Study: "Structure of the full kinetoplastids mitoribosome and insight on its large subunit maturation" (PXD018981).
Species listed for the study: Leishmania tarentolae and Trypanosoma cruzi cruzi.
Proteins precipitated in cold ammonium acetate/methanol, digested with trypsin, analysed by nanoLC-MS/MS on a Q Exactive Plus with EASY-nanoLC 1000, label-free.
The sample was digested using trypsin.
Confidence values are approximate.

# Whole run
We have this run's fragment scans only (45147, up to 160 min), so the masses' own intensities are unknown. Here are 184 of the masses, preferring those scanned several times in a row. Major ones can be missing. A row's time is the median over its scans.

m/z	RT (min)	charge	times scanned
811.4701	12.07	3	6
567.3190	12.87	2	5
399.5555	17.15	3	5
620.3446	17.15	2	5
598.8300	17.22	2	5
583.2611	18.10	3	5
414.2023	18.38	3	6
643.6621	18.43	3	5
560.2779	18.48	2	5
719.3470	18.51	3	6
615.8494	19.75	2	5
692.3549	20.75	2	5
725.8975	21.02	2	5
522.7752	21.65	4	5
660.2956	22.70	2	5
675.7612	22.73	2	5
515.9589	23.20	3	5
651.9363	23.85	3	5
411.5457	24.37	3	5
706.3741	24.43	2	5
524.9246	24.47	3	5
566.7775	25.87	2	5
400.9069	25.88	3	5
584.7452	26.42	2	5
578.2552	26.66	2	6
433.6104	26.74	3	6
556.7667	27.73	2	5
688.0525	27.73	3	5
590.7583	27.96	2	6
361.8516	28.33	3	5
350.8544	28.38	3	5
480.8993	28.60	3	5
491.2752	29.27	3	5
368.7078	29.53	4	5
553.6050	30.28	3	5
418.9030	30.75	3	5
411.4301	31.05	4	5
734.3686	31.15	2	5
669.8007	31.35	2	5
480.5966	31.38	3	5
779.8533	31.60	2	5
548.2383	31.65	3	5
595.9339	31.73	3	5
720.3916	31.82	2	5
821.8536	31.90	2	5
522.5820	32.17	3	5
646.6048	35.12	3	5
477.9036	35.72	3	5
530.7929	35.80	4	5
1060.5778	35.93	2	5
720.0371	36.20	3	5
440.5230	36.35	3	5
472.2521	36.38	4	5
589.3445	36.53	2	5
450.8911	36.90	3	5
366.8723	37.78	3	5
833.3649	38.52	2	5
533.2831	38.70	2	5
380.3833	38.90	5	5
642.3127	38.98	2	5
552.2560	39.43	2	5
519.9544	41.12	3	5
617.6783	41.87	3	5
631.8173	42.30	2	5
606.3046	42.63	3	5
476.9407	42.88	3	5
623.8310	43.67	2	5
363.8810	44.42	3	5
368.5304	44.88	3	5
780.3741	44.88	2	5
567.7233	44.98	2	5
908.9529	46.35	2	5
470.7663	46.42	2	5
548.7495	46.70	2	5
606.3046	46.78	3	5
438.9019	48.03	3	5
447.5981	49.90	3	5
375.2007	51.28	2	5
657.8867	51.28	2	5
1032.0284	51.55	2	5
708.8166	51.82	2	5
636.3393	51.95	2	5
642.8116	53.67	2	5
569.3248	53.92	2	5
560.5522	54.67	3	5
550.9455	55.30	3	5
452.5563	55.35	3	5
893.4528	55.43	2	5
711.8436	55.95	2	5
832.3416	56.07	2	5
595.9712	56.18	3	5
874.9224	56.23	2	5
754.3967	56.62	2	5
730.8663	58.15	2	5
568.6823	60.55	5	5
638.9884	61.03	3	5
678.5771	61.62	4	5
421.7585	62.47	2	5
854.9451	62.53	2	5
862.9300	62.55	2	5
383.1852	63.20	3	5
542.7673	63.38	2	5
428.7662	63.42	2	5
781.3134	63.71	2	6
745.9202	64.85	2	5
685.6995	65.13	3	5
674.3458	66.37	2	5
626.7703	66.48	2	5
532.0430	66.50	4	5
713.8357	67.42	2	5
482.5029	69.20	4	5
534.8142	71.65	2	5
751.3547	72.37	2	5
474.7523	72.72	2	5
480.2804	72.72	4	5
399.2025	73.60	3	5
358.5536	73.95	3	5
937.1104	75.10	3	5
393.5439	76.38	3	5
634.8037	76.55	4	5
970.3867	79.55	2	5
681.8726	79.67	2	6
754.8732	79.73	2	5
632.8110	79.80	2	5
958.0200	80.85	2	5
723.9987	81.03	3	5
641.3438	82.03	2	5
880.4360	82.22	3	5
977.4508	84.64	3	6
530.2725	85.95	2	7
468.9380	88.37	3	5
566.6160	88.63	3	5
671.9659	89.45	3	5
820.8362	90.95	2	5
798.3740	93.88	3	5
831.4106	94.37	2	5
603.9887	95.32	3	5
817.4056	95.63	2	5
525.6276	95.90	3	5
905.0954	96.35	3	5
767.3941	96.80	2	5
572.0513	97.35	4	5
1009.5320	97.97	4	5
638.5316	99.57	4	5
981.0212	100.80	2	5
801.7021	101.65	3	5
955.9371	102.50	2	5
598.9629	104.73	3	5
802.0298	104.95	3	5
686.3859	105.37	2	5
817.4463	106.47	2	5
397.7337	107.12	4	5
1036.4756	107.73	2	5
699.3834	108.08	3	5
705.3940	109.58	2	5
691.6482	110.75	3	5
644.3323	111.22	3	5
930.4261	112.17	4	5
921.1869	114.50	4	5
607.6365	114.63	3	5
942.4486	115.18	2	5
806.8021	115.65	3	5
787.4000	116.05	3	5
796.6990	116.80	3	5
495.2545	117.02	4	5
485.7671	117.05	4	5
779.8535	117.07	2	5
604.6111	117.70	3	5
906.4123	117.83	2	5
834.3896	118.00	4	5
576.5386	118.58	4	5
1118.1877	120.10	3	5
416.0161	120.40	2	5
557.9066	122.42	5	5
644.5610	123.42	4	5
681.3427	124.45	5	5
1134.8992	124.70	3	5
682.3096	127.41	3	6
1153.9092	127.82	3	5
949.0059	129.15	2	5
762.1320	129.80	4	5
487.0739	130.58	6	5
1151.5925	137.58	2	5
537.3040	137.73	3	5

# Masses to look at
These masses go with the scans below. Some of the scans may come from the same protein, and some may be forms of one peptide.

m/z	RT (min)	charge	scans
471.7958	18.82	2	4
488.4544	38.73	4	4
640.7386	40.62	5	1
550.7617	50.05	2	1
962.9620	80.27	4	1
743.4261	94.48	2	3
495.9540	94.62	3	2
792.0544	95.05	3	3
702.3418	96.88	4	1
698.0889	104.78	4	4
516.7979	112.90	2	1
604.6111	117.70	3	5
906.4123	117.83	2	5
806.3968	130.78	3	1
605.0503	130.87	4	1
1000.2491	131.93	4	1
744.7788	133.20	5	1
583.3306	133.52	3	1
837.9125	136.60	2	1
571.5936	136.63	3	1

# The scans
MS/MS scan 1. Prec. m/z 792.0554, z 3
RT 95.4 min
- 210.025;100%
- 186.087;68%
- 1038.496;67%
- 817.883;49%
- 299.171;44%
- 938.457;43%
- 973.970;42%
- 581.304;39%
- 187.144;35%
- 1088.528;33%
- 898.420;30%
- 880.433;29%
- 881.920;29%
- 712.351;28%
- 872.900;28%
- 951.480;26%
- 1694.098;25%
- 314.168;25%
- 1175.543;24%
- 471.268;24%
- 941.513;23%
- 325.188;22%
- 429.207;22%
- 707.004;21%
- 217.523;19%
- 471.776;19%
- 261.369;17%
Peak annotations: 186.087 is b2, 299.171 is b3, 314.168 is internal AIE, 712.351 is b14(2+), 817.883 is y18(2+), 872.900 is y19-H2O(2+), 880.433 is y10, 881.920 is y19(2+), 938.457 is y20(2+), 951.480 is y11, 973.970 is y21(2+), 1038.496 is y22(2+), 1088.528 is y12, 1175.543 is y13
Candidate peptides:
#1 NAIEALQSAEATSHAASSATSGTAK: 0.90
Source protein: Mitochondrial SSU ribosomal protein (ECC02_002768, A0A7J6YC73, Trypanosoma cruzi)

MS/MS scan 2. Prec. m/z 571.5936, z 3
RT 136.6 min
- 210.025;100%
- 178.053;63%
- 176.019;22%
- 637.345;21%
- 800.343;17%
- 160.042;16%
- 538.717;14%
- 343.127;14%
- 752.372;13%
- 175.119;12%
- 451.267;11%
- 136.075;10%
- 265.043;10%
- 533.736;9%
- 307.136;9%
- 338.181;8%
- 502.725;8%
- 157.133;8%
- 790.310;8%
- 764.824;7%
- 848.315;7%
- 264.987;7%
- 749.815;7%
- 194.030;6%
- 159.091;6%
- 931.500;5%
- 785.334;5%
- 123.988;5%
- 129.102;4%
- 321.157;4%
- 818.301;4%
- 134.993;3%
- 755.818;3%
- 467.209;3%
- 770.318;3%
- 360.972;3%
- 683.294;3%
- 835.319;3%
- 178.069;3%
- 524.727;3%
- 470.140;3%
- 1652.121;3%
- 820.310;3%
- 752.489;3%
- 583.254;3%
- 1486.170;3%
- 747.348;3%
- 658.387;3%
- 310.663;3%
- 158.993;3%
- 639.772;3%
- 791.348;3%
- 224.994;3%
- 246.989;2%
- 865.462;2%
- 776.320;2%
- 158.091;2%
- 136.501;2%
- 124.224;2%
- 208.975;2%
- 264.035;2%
Peak annotations: 136.075 is Imm-Y, 157.133 is a2, 158.091 is y1-NH3, 159.091 is Imm-W, 175.119 is y1, 310.663 is y4-NH3(2+), 321.157 is y2-NH3, 338.181 is y2, 451.267 is y3, 637.345 is y4, 639.772 is y9(2+), 683.294 is y10(2+), 752.372 is y5, 755.818 is y11-H2O(2+), 764.824 is y11(2+), 800.343 is y12(2+), 848.315 is b7, 865.462 is y6
Candidate peptides:
#1 IAYSPDYLDWLYR with a calcium ion in place of two protons (+37.947 Da) (unlocalised): 0.90
Source protein: Mitochondrial SSU ribosomal protein (ECC02_002768, A0A7J6YC73, Trypanosoma cruzi)

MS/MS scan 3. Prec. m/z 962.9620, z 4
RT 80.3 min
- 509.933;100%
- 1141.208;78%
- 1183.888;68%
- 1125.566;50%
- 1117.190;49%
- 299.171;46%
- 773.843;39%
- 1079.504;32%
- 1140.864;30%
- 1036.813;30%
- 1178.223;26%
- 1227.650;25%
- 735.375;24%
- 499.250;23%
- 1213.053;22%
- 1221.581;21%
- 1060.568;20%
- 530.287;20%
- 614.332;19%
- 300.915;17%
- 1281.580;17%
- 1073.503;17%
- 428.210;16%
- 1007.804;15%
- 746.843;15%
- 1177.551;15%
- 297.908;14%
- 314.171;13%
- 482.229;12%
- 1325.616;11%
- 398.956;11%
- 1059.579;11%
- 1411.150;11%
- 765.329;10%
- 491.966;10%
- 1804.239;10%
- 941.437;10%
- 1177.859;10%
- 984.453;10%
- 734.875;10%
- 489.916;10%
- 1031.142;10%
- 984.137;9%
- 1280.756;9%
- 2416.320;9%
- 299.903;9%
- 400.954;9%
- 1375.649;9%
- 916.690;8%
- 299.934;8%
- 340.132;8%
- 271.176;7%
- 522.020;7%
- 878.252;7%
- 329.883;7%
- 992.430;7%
Peak annotations: 271.176 is a3, 299.171 is b3, 314.171 is internal AIE, 428.210 is b4, 482.229 is b5-NH3, 499.250 is b5, 746.843 is y13(2+), 984.137 is y29(3+), 1007.804 is y30(3+), 1036.813 is y31(3+), 1079.504 is y32(3+), 1117.190 is y33(3+), 1125.566 is y10, 1140.864 is y34(3+), 1141.208 is y34(3+) M+1, 1177.551 is y23(2+), 1183.888 is y35(3+), 1213.053 is y24(2+), 1221.581 is y36(3+), 1281.580 is y25(2+), 1375.649 is y27(2+), 1411.150 is y28(2+)
Candidate peptides:
#1 NAIEALQSAEATSHAASSATSGTAKHDDPAATDEKHTR isolated at M+1: 0.90
Source protein: Mitochondrial SSU ribosomal protein (ECC02_002768, A0A7J6YC73, Trypanosoma cruzi)

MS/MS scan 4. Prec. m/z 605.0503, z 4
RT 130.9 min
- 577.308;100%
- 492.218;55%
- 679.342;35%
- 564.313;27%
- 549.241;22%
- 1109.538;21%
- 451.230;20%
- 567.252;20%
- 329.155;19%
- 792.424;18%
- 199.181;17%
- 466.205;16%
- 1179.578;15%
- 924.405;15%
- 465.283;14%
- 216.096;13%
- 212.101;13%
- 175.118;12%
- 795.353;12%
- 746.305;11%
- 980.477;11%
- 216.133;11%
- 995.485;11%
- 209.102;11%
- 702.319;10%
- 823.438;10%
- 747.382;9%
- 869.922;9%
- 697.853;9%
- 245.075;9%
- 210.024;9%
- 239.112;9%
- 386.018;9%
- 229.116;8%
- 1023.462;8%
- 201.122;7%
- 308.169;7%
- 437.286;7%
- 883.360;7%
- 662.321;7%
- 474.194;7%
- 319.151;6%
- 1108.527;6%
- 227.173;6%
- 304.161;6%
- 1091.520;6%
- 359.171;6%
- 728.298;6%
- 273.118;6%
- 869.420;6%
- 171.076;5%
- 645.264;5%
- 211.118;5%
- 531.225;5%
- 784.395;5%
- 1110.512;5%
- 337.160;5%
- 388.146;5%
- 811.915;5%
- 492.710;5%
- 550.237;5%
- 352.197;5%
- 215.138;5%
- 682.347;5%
Peak annotations: 175.118 is y1, 201.122 is internal LD-CO, 209.102 is b2, 215.138 is internal TL, 216.133 is internal SK, 229.116 is internal LD, 245.075 is internal DE, 304.161 is y2, 319.151 is b3-H2O, 337.160 is b3, 451.230 is y3, 466.205 is b4, 549.241 is b5-H2O, 550.237 is b5-NH3, 564.313 is y4, 567.252 is b5, 662.321 is b6-H2O, 679.342 is y5, 697.853 is y12(2+), 747.382 is y13(2+), 792.424 is y6, 795.353 is b7, 811.915 is y14(2+), 869.420 is y15(2+), 869.922 is b16(2+), 924.405 is b8, 980.477 is y8, 1023.462 is b9, 1091.520 is y9-NH3, 1108.527 is y9, 1110.512 is b10, 1179.578 is y10
Candidate peptides:
#1 HAQETLDEVSKAQGMLDLFER: 0.99
Source protein: Mitochondrial SSU ribosomal protein (ECC02_002768, A0A7J6YC73, Trypanosoma cruzi)

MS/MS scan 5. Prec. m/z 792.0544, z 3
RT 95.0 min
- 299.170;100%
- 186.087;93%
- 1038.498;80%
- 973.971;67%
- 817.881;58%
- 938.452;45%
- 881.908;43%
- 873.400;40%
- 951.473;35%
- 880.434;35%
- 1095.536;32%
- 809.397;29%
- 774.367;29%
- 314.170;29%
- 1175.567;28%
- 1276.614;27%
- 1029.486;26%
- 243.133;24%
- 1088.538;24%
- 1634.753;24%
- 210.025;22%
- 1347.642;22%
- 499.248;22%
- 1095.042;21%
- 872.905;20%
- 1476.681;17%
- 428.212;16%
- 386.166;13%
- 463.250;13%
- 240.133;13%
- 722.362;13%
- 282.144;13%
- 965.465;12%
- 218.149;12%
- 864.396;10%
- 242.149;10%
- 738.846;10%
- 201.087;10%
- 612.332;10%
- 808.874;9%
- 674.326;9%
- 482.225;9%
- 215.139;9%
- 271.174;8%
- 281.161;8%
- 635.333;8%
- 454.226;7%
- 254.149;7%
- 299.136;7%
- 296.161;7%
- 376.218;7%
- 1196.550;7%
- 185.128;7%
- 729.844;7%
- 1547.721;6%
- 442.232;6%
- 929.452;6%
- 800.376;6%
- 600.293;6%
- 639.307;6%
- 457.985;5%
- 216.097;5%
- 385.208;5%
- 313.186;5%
Same precursor as scan 1 and at about the same time. The peaks in common include that scan's y11, y12, y13, y18(2+), y19(2+), y20(2+), y21(2+) and y22(2+).
Peak annotations: 185.128 is internal AI, 186.087 is b2, 201.087 is internal EA, 215.139 is internal IE-CO, 216.097 is internal QS, 218.149 is y2, 242.149 is internal LQ, 243.133 is internal IE, 271.174 is a3, 281.161 is b3-H2O, 282.144 is b3-NH3, 296.161 is internal AIE-H2O, 299.170 is b3, 313.186 is internal ALQ, 314.170 is internal AIE, 376.218 is y4, 385.208 is internal AIEA, 428.212 is b4, 442.232 is internal EALQ, 463.250 is y5, 482.225 is b5-NH3, 499.248 is b5, 612.332 is b6, 635.333 is y7, 674.326 is y15(2+), 722.362 is y8, 729.844 is y16-H2O(2+), 738.846 is y16(2+), 774.367 is y17(2+), 808.874 is y18-H2O(2+), 809.397 is y9, 817.881 is y18(2+), 872.905 is y19-H2O(2+), 873.400 is y19-NH3(2+), 880.434 is y10, 881.908 is y19(2+), 929.452 is y20-H2O(2+), 938.452 is y20(2+), 951.473 is y11, 965.465 is y21-NH3(2+), 973.971 is y21(2+), 1029.486 is y22-H2O(2+), 1038.498 is y22(2+), 1088.538 is y12, 1095.042 is y23(2+), 1095.536 is y23(2+) M+1, 1175.567 is y13, 1276.614 is y14, 1347.642 is y15, 1476.681 is y16, 1547.721 is y17, 1634.753 is y18
Candidate peptides:
#1 NAIEALQSAEATSHAASSATSGTAK: 0.99
Source protein: Mitochondrial SSU ribosomal protein (ECC02_002768, A0A7J6YC73, Trypanosoma cruzi)

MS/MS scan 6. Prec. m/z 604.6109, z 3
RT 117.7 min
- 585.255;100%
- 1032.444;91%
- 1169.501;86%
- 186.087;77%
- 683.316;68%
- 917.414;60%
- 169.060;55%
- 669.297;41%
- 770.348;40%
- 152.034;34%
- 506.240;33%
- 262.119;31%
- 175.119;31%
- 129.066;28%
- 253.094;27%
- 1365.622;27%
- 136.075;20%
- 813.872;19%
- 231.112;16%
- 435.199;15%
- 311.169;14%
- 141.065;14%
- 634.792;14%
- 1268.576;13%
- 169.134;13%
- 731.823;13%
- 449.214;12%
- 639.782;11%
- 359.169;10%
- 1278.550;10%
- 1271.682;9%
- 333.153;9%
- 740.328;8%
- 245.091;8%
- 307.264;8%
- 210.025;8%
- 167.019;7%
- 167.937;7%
Peak annotations: 136.075 is Imm-Y, 169.060 is b2-NH3, 175.119 is y1, 186.087 is b2, 253.094 is internal HD, 262.119 is internal FN, 311.169 is internal NPV, 333.153 is b3, 359.169 is internal FNP, 435.199 is y3, 449.214 is internal PVHD, 506.240 is y4, 585.255 is y9(2+), 634.792 is y10(2+), 669.297 is y5, 683.316 is y11(2+), 731.823 is y12-NH3(2+), 740.328 is y12(2+), 770.348 is y6, 813.872 is y13(2+), 917.414 is y7, 1032.444 is y8, 1169.501 is y9, 1268.576 is y10, 1365.622 is y11
Candidate peptides:
#1 GQFNPVHDFTYAMER: 0.99
Source protein: Mitochondrial SSU ribosomal protein (ECC02_002768, A0A7J6YC73, Trypanosoma cruzi)

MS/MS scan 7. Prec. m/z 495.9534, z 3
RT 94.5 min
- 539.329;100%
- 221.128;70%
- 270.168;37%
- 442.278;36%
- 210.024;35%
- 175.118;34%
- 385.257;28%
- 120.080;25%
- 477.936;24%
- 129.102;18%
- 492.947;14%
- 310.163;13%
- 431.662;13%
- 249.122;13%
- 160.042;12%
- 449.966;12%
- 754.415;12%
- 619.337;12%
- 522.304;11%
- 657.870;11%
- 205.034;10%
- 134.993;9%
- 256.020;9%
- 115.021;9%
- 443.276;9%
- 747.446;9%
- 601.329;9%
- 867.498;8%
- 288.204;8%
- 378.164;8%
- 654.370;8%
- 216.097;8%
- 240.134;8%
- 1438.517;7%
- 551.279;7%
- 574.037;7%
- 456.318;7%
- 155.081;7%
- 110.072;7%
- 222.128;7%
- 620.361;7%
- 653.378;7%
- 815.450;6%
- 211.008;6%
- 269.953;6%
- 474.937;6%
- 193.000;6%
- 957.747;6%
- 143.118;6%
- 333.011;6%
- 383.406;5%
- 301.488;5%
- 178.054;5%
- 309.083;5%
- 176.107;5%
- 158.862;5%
Peak annotations: 120.080 is Imm-F, 155.081 is internal PG, 175.118 is y1, 216.097 is internal TN, 221.128 is a2, 249.122 is b2, 270.168 is y5(2+), 288.204 is y2, 378.164 is b3, 385.257 is y3, 442.278 is y4, 456.318 is internal KLIT, 522.304 is y5-NH3, 539.329 is y5, 601.329 is b5-H2O, 619.337 is b5, 653.378 is y6, 754.415 is y7, 815.450 is b7-H2O, 867.498 is y8
Candidate peptides:
#1 TFEKLITNPGPLR: 0.99
Source protein: Mitochondrial SSU ribosomal protein (ECC02_002768, A0A7J6YC73, Trypanosoma cruzi)

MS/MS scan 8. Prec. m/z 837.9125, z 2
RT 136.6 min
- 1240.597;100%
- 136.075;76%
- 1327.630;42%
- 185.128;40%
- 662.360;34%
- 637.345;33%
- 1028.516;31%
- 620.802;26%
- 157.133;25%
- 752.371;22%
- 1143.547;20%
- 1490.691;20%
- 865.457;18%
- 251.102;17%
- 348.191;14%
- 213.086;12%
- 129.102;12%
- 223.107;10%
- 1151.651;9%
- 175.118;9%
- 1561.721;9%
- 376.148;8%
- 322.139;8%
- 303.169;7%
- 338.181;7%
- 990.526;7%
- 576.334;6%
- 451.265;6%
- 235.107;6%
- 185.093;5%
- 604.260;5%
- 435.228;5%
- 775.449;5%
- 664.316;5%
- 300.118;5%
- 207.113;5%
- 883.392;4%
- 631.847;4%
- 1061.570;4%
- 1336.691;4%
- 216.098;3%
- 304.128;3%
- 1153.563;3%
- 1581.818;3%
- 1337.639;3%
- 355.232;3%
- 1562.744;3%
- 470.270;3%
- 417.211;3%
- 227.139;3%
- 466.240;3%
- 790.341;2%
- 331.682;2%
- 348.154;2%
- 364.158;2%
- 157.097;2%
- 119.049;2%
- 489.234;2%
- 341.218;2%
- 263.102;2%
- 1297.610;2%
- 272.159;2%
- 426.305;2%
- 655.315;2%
Relative to scan 2, the neutral mass is about 37.95 Da lighter. Recurring here: that scan's y1, y2, y3, y4, y5 and y6. Shifted by that mass, divided by the ion's charge: that scan's y9(2+) to 620.802, y10(2+) to 664.316.
Peak annotations: 136.075 is Imm-Y, 157.097 is internal SP-CO, 157.133 is a2, 175.118 is y1, 185.093 is internal SP, 185.128 is b2, 207.113 is internal AY-CO, 213.086 is internal PD, 223.107 is internal YS-CO, 235.107 is internal AY, 251.102 is internal YS, 300.118 is internal SPD, 304.128 is internal AYS-H2O, 322.139 is internal AYS, 338.181 is y2, 348.154 is internal YSP, 348.191 is b3, 376.148 is internal PDY, 417.211 is b4-H2O, 451.265 is y3, 489.234 is internal PDYL, 604.260 is internal PDYLD, 620.802 is y9(2+), 637.345 is y4, 655.315 is y10-H2O(2+), 664.316 is y10(2+), 752.371 is y5, 790.341 is internal PDYLDW, 865.457 is y6, 1028.516 is y7, 1143.547 is y8, 1240.597 is y9, 1327.630 is y10, 1337.639 is b11, 1490.691 is y11, 1561.721 is y12
Candidate peptides:
#1 IAYSPDYLDWLYR: 0.99
Source protein: Mitochondrial SSU ribosomal protein (ECC02_002768, A0A7J6YC73, Trypanosoma cruzi)

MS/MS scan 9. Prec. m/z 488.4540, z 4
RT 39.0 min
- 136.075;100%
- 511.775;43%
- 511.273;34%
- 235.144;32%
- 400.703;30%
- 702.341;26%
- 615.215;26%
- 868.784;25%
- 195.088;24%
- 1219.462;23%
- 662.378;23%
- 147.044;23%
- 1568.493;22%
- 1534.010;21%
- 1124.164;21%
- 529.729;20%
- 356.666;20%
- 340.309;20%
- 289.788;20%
Peak annotations: none
Candidate peptides: no confident match

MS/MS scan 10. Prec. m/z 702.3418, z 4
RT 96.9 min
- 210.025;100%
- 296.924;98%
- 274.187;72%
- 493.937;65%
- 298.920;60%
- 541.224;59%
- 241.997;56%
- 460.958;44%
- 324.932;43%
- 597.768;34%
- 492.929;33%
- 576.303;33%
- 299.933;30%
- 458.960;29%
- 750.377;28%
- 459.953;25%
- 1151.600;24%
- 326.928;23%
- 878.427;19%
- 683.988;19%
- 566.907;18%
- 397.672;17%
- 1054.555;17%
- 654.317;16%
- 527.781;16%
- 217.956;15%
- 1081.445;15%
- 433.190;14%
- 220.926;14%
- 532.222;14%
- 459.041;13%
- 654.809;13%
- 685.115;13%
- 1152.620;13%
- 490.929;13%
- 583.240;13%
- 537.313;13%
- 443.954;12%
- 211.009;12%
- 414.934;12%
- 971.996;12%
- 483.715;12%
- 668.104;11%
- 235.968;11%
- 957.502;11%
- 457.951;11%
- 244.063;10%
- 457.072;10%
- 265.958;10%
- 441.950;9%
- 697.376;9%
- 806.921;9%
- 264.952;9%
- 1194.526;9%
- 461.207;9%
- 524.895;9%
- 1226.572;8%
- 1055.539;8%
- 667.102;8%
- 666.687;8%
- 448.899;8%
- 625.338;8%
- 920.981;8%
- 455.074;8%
Peak annotations: 274.187 is y2, 397.672 is b6(2+), 433.190 is b7(2+), 483.715 is b8(2+), 527.781 is y9(2+), 532.222 is b9-H2O(2+), 541.224 is b9(2+), 576.303 is y10(2+), 583.240 is b4, 597.768 is b10(2+), 654.317 is b11(2+), 750.377 is y13(2+), 806.921 is y14(2+), 920.981 is y16(2+), 957.502 is y8, 1054.555 is y9, 1055.539 is y19-NH3(2+), 1081.445 is b9, 1151.600 is y10, 1194.526 is b10
Candidate peptides:
#1 C[Carbamidomethyl]HREPNATDLLFSNPPPKDEVDVR: 0.90
Source protein: Mitochondrial SSU ribosomal protein (ECC02_002768, A0A7J6YC73, Trypanosoma cruzi)

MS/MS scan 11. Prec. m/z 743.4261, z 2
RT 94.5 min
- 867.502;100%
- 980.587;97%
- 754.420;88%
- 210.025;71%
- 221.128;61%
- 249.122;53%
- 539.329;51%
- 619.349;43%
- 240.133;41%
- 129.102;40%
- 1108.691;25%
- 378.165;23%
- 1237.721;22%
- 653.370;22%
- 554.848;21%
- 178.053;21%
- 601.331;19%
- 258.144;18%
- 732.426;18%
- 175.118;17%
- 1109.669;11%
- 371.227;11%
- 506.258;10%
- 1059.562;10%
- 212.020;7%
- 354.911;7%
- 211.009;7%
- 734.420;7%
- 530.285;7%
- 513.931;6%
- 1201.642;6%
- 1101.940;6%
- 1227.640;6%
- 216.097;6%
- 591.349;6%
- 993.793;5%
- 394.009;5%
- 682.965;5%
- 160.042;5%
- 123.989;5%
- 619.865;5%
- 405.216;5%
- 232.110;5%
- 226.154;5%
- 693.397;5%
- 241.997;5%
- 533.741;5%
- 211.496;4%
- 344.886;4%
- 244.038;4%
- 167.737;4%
Same neutral mass as scan 7, at another charge and at about the same time. Recurring here: that scan's b2, b3, b5, y1, y5, y6, y7 and y8.
Peak annotations: 175.118 is y1, 216.097 is internal TN, 221.128 is a2, 240.133 is internal EK-H2O, 249.122 is b2, 258.144 is internal EK, 371.227 is internal EKL, 378.165 is b3, 405.216 is internal FEK, 506.258 is b4, 539.329 is y5, 554.848 is y10(2+), 591.349 is a5, 601.331 is b5-H2O, 619.349 is b5, 653.370 is y6, 732.426 is b6, 734.420 is precursor-H2O(2+), 754.420 is y7, 867.502 is y8, 980.587 is y9, 1108.691 is y10, 1237.721 is y11
Candidate peptides:
#1 TFEKLITNPGPLR: 0.99
Source protein: Mitochondrial SSU ribosomal protein (ECC02_002768, A0A7J6YC73, Trypanosoma cruzi)

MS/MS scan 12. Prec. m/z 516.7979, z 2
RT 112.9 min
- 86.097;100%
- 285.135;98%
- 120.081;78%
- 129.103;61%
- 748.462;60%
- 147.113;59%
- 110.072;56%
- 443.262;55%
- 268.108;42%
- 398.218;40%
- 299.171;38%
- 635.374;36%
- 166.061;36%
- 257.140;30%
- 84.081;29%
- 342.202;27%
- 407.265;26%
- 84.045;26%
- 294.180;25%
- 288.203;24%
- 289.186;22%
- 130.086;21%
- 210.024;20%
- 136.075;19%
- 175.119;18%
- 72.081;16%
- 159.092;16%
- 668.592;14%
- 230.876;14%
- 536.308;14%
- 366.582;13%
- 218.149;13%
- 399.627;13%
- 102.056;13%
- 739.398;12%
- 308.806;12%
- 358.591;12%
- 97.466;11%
Peak annotations: 72.081 is Imm-V, 84.045 is Imm-E-H2O, 84.081 is Imm-K-NH3, 86.097 is Imm-L/I, 102.056 is Imm-E, 110.072 is Imm-H, 120.081 is Imm-F, 129.103 is y1-H2O, 130.086 is y1-NH3, 147.113 is y1, 257.140 is a2, 285.135 is b2, 294.180 is y2, 342.202 is internal LVE, 398.218 is b3, 407.265 is y3, 443.262 is y7(2+), 536.308 is y4, 635.374 is y5, 748.462 is y6
Candidate peptides:
#1 FHLVELFK: 0.99
Source protein: Mitochondrial SSU ribosomal protein (ECC02_002768, A0A7J6YC73, Trypanosoma cruzi)

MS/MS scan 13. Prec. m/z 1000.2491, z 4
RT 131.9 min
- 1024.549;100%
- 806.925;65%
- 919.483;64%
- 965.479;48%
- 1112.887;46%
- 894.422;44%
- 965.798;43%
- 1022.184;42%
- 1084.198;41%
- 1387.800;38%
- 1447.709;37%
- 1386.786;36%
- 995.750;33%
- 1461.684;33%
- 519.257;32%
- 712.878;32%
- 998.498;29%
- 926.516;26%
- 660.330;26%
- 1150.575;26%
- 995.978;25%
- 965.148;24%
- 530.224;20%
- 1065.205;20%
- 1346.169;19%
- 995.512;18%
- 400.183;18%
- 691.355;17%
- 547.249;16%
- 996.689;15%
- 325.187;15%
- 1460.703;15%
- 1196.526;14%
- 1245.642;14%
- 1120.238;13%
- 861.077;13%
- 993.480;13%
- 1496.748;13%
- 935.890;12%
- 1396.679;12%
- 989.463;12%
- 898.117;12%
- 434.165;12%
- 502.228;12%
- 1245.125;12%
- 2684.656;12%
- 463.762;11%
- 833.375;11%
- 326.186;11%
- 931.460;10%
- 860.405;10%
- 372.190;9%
Peak annotations: 400.183 is internal N[Deamidated]GNI, 434.165 is b4, 519.257 is a5, 530.224 is b5-NH3, 547.249 is b5, 660.330 is b6, 806.925 is y14(2+), 919.483 is y17(2+), 931.460 is y27(3+), 965.148 is y28(3+), 965.479 is y28(3+) M+1, 1024.549 is y19(2+), 1112.887 is y33(3+), 1150.575 is y34(3+), 1346.169 is y26(2+), 1396.679 is y27(2+), 1461.684 is b15-H2O, 1496.748 is y29(2+)
Candidate peptides:
#1 FN[Deamidated]GNIISGEAVTTSSGGMSHPLPGAPPPGMFLRPPNSFR isolated at M+2: 0.85
#2 FNGN[Deamidated]IISGEAVTTSSGGMSHPLPGAPPPGMFLRPPNSFR isolated at M+2: 0.05
Source protein: Mitochondrial SSU ribosomal protein (ECC02_002768, A0A7J6YC73, Trypanosoma cruzi)

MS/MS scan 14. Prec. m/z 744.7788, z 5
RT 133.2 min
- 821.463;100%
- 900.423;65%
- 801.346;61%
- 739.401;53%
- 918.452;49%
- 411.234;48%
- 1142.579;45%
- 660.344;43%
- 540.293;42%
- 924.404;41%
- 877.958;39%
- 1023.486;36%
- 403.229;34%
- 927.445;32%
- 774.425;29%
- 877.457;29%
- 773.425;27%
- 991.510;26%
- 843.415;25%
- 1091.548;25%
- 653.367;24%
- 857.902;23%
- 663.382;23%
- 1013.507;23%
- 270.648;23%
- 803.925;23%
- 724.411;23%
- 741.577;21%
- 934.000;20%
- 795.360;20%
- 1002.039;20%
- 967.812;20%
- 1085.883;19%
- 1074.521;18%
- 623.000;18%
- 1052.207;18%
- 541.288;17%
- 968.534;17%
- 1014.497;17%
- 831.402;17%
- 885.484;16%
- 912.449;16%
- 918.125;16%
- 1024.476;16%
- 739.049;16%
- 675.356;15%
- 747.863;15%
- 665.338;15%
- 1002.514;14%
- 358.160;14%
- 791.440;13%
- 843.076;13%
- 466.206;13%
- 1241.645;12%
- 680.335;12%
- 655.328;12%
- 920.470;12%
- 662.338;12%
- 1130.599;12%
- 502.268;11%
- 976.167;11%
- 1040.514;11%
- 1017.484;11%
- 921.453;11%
Relative to scan 4, the neutral mass is about 1302.69 Da heavier. The peaks in common include that scan's b4, b7 and b8.
Peak annotations: 270.648 is y4(2+), 358.160 is internal LDE, 403.229 is y3, 411.234 is y7(2+), 466.206 is b4, 540.293 is y4, 623.000 is y15(3+), 653.367 is y5, 655.328 is b12(2+), 662.338 is b6-H2O, 680.335 is b6, 724.411 is y6, 739.401 is y12(2+), 747.863 is b14(2+), 795.360 is b7, 803.925 is y13(2+), 821.463 is y7, 843.076 is b22(3+), 843.415 is b22(3+) M+1, 877.457 is y14(2+), 877.958 is y14(2+) M+1, 918.125 is b24(3+), 918.452 is b24(3+) M+1, 924.404 is b8, 927.445 is b17(2+), 934.000 is y15(2+), 968.534 is y8, 991.510 is y16(2+), 1023.486 is b9, 1241.645 is y21(2+)
Candidate peptides:
#1 HAQETLDEVSKAQGMLDLFERQPQFPAIHIDR: 0.99
Source protein: Mitochondrial SSU ribosomal protein (ECC02_002768, A0A7J6YC73, Trypanosoma cruzi)

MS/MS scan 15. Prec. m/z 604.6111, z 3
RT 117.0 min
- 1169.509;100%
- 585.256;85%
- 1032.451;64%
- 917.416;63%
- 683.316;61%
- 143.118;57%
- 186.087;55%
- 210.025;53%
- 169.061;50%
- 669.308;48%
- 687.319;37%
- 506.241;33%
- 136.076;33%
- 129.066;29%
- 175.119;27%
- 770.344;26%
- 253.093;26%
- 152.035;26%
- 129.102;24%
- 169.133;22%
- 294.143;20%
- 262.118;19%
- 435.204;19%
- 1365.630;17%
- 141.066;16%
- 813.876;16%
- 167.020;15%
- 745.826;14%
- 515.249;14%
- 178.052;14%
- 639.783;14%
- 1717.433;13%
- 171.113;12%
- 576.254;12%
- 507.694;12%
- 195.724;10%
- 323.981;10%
Same precursor as scan 6. Shared peaks include that scan's y6, y7, y8, y9, y9(2+), y11, y11(2+) and y13(2+).
Peak annotations: 136.076 is Imm-Y, 169.061 is b2-NH3, 175.119 is y1, 186.087 is b2, 253.093 is internal HD, 262.118 is internal FN, 435.204 is y3, 506.241 is y4, 576.254 is y9-H2O(2+), 585.256 is y9(2+), 669.308 is y5, 683.316 is y11(2+), 745.826 is b13-H2O(2+), 770.344 is y6, 813.876 is y13(2+), 917.416 is y7, 1032.451 is y8, 1169.509 is y9, 1365.630 is y11
Candidate peptides:
#1 GQFNPVHDFTYAMER: 0.99
Source protein: Mitochondrial SSU ribosomal protein (ECC02_002768, A0A7J6YC73, Trypanosoma cruzi)

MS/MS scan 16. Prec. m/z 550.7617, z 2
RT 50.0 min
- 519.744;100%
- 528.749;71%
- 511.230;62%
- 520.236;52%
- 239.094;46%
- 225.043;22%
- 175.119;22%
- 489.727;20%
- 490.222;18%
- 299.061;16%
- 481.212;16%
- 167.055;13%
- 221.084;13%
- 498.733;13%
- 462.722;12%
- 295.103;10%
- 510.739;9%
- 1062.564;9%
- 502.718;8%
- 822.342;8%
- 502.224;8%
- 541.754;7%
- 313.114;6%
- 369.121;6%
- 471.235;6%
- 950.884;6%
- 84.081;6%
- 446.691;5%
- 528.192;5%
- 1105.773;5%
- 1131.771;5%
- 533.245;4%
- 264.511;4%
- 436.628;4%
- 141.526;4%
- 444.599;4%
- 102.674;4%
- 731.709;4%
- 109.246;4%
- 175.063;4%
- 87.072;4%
Peak annotations: none
Candidate peptides: unknown

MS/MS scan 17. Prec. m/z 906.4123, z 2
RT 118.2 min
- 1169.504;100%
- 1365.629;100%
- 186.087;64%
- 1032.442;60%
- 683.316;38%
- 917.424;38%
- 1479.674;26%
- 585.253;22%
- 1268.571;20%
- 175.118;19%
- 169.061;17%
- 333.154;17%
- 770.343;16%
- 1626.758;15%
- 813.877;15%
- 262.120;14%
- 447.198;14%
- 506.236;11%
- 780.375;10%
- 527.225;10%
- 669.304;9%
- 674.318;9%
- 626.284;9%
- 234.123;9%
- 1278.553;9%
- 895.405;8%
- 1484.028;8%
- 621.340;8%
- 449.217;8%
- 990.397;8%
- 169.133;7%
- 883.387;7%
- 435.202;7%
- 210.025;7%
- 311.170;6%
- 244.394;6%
The same neutral mass as scan 6, at another charge and at about the same time. Shared peaks include scan 6's y7, y8, y9, y9(2+), y10, y11, y11(2+) and y13(2+).
Peak annotations: 169.061 is b2-NH3, 175.118 is y1, 186.087 is b2, 234.123 is internal FN-CO, 262.120 is internal FN, 311.170 is internal NPV, 333.154 is b3, 435.202 is y3, 447.198 is b4, 449.217 is internal PVHD, 506.236 is y4, 527.225 is b5-NH3, 585.253 is y9(2+), 626.284 is b6-NH3, 669.304 is y5, 674.318 is y11-H2O(2+), 683.316 is y11(2+), 770.343 is y6, 780.375 is b7, 813.877 is y13(2+), 895.405 is b8, 917.424 is y7, 1032.442 is y8, 1169.504 is y9, 1268.571 is y10, 1365.629 is y11, 1479.674 is y12, 1626.758 is y13
Candidate peptides:
#1 GQFNPVHDFTYAMER: 0.99
Source protein: Mitochondrial SSU ribosomal protein (ECC02_002768, A0A7J6YC73, Trypanosoma cruzi)

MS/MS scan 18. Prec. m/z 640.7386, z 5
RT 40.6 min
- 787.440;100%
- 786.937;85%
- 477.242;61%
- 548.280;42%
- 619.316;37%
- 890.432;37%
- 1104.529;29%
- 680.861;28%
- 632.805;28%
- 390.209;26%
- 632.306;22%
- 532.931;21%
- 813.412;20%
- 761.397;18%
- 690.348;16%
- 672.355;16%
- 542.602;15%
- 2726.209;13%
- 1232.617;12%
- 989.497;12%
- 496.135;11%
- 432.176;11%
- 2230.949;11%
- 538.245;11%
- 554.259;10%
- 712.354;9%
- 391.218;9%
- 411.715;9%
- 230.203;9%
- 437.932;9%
Peak annotations: none
Candidate peptides: unassigned

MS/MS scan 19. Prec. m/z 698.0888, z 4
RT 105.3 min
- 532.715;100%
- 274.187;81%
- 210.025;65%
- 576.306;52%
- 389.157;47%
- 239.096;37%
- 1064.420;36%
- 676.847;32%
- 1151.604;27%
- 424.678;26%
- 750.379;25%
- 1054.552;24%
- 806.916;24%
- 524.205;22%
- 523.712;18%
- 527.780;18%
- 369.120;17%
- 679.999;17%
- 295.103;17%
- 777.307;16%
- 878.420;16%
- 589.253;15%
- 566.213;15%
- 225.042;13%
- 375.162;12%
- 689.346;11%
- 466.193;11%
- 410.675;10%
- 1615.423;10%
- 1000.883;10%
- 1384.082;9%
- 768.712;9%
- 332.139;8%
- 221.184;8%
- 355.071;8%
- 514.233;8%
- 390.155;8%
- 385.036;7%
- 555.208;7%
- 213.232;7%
Peak annotations: 274.187 is y2, 332.139 is b5(2+), 389.157 is b6(2+), 424.678 is b7(2+), 466.193 is b8-H2O(2+), 523.712 is b9-H2O(2+), 524.205 is b9-NH3(2+), 527.780 is y9(2+), 532.715 is b9(2+), 566.213 is b4, 576.306 is y10(2+), 589.253 is b10(2+), 676.847 is y12(2+), 750.379 is y13(2+), 777.307 is b6, 806.916 is y14(2+), 1054.552 is y9, 1064.420 is b9, 1151.604 is y10
Candidate peptides:
#1 C[Pyro-carbamidomethyl]HREPNATDLLFSNPPPKDEVDVR: 0.35
#2 something unlisted: 0.65
Source protein: Mitochondrial SSU ribosomal protein (ECC02_002768, A0A7J6YC73, Trypanosoma cruzi), if the peptide is right

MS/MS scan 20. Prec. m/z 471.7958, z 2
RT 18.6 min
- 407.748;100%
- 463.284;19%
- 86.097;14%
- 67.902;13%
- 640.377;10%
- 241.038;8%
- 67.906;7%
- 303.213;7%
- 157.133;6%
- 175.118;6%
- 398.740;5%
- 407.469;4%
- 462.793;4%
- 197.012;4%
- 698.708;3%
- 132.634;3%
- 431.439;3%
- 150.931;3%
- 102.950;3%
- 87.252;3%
Peak annotations: none
Candidate peptides: unknown

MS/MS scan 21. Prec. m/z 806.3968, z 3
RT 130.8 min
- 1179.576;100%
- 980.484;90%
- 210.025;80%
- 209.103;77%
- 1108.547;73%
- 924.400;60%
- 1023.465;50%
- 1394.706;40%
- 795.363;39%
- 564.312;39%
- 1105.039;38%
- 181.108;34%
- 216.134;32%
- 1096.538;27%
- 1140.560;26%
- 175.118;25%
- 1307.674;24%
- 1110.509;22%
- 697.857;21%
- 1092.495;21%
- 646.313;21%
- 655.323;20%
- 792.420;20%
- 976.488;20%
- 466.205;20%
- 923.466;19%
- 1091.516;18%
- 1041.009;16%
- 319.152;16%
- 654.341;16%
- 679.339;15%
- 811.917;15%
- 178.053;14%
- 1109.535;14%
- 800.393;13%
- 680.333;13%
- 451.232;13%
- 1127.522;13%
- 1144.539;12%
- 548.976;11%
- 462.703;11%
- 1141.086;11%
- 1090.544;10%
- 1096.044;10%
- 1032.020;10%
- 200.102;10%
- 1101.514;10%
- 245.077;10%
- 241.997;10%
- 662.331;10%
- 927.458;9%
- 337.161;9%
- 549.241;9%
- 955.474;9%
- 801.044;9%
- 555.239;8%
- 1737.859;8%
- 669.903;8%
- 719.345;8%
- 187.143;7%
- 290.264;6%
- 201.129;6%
Same neutral mass as scan 4, in a different charge state and at about the same time. Recurring here: scan 4's y4, y5, y6, y8, y9, y10, y12(2+) and y14(2+).
Peak annotations: 175.118 is y1, 181.108 is a2, 200.102 is internal AQ, 209.103 is b2, 216.134 is internal SK, 245.077 is internal DE, 319.152 is b3-H2O, 337.161 is b3, 451.232 is y3, 462.703 is b8(2+), 466.205 is b4, 549.241 is b5-H2O, 564.312 is y4, 646.313 is b12-H2O(2+), 654.341 is y11(2+), 655.323 is b12(2+), 662.331 is b6-H2O, 679.339 is y5, 680.333 is b6, 697.857 is y12(2+), 719.345 is b13(2+), 792.420 is y6, 795.363 is b7, 800.393 is precursor-H2O(3+), 811.917 is y14(2+), 923.466 is y7, 924.400 is b8, 976.488 is y17(2+), 980.484 is y8, 1023.465 is b9, 1032.020 is y18-H2O(2+), 1041.009 is y18(2+), 1090.544 is y9-H2O, 1091.516 is y9-NH3, 1092.495 is b10-H2O, 1096.044 is y19-H2O(2+), 1096.538 is y19-NH3(2+), 1105.039 is y19(2+), 1108.547 is y9, 1110.509 is b10, 1140.560 is y20(2+), 1179.576 is y10, 1307.674 is y11, 1394.706 is y12, 1737.859 is y15
Candidate peptides:
#1 HAQETLDEVSKAQGMLDLFER: 0.99
Source protein: Mitochondrial SSU ribosomal protein (ECC02_002768, A0A7J6YC73, Trypanosoma cruzi)

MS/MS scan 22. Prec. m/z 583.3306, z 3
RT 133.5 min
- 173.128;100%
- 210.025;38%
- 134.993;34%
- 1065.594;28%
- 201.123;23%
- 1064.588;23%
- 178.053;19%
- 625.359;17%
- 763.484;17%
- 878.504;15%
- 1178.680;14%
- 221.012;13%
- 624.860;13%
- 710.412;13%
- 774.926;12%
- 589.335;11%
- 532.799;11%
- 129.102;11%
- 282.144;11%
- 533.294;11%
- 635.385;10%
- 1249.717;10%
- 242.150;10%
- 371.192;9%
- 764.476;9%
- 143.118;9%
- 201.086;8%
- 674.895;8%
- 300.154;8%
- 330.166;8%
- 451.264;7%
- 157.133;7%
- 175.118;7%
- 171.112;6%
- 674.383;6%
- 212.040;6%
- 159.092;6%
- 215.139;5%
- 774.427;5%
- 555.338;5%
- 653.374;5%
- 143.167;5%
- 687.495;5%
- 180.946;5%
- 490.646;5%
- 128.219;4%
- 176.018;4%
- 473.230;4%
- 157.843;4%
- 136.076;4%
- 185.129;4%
Peak annotations: 136.076 is Imm-Y, 143.118 is internal AV-CO, 157.133 is internal AI-CO, 159.092 is Imm-W, 171.112 is internal AV, 173.128 is a2, 175.118 is y1, 185.129 is internal AI, 201.086 is internal EA, 201.123 is b2, 242.150 is internal AVA, 282.144 is internal EAV-H2O, 300.154 is internal EAV, 330.166 is b3, 371.192 is internal EAVA, 451.264 is y3, 532.799 is y8(2+), 589.335 is y9(2+), 624.860 is y10(2+), 625.359 is y10(2+) M+1, 635.385 is y5, 674.383 is y11(2+), 763.484 is y6, 774.427 is y13(2+), 878.504 is y7, 1064.588 is y8, 1065.594 is y8 M+1
Candidate peptides:
#1 SLEAVAIWDKALLYR: 0.99
Source protein: Mitochondrial SSU ribosomal protein (ECC02_002768, A0A7J6YC73, Trypanosoma cruzi)

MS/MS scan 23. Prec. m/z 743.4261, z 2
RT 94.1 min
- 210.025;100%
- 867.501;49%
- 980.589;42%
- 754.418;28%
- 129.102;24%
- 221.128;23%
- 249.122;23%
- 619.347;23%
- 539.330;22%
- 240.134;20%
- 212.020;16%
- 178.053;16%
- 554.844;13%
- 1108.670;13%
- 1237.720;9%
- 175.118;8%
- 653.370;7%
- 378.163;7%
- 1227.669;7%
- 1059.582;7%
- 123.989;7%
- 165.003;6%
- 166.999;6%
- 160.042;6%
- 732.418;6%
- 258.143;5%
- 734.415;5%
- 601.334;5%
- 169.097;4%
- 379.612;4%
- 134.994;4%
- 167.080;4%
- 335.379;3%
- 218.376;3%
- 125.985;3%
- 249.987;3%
Same precursor as scan 11 and at about the same time. Recurring here: scan 11's y5, y6, y7, y8, y9, y10, y10(2+) and y11.
Peak annotations: 175.118 is y1, 221.128 is a2, 240.134 is internal EK-H2O, 249.122 is b2, 258.143 is internal EK, 378.163 is b3, 539.330 is y5, 554.844 is y10(2+), 601.334 is b5-H2O, 619.347 is b5, 653.370 is y6, 734.415 is precursor-H2O(2+), 754.418 is y7, 867.501 is y8, 980.589 is y9, 1108.670 is y10, 1237.720 is y11
Candidate peptides:
#1 TFEKLITNPGPLR: 0.99
Source protein: Mitochondrial SSU ribosomal protein (ECC02_002768, A0A7J6YC73, Trypanosoma cruzi)

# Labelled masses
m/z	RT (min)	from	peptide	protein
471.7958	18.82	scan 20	not assigned	-
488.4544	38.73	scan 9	not assigned	-
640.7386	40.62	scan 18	not assigned	-
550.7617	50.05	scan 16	not assigned	-
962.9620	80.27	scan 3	NAIEALQSAEATSHAASSATSGTAKHDDPAATDEKHTR isolated at M+1	Mitochondrial SSU ribosomal protein (A0A7J6YC73)
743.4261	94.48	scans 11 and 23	TFEKLITNPGPLR	Mitochondrial SSU ribosomal protein (A0A7J6YC73)
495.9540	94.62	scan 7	TFEKLITNPGPLR	Mitochondrial SSU ribosomal protein (A0A7J6YC73)
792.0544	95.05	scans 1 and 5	NAIEALQSAEATSHAASSATSGTAK	Mitochondrial SSU ribosomal protein (A0A7J6YC73)
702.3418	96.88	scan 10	C[Carbamidomethyl]HREPNATDLLFSNPPPKDEVDVR	Mitochondrial SSU ribosomal protein (A0A7J6YC73)
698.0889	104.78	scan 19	C[Pyro-carbamidomethyl]HREPNATDLLFSNPPPKDEVDVR (only a guess)	Mitochondrial SSU ribosomal protein (A0A7J6YC73), if the peptide is right
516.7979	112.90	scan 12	FHLVELFK	Mitochondrial SSU ribosomal protein (A0A7J6YC73)
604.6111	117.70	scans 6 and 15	GQFNPVHDFTYAMER	Mitochondrial SSU ribosomal protein (A0A7J6YC73)
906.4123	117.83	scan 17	GQFNPVHDFTYAMER	Mitochondrial SSU ribosomal protein (A0A7J6YC73)
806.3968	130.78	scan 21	HAQETLDEVSKAQGMLDLFER	Mitochondrial SSU ribosomal protein (A0A7J6YC73)
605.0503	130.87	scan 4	HAQETLDEVSKAQGMLDLFER	Mitochondrial SSU ribosomal protein (A0A7J6YC73)
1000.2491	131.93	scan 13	FN[Deamidated]GNIISGEAVTTSSGGMSHPLPGAPPPGMFLRPPNSFR isolated at M+2	Mitochondrial SSU ribosomal protein (A0A7J6YC73)
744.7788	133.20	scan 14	HAQETLDEVSKAQGMLDLFERQPQFPAIHIDR	Mitochondrial SSU ribosomal protein (A0A7J6YC73)
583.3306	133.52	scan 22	SLEAVAIWDKALLYR	Mitochondrial SSU ribosomal protein (A0A7J6YC73)
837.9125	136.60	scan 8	IAYSPDYLDWLYR	Mitochondrial SSU ribosomal protein (A0A7J6YC73)
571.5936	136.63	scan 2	IAYSPDYLDWLYR with a calcium ion in place of two protons (+37.947 Da) (unlocalised)	Mitochondrial SSU ribosomal protein (A0A7J6YC73)

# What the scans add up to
- Scans 1, 2, 3, 4, 5, 6, 7, 8, 10, 11, 12, 13, 14, 15, 17, 21, 22 and 23: 11 peptides of Mitochondrial SSU ribosomal protein (ECC02_002768, A0A7J6YC73, Trypanosoma cruzi). These scans cover residues 43-57, 66-91, 110-148, 158-189, 193-200, 207-221 and 284-345 of its 714 residues. Scan 19 may belong here too.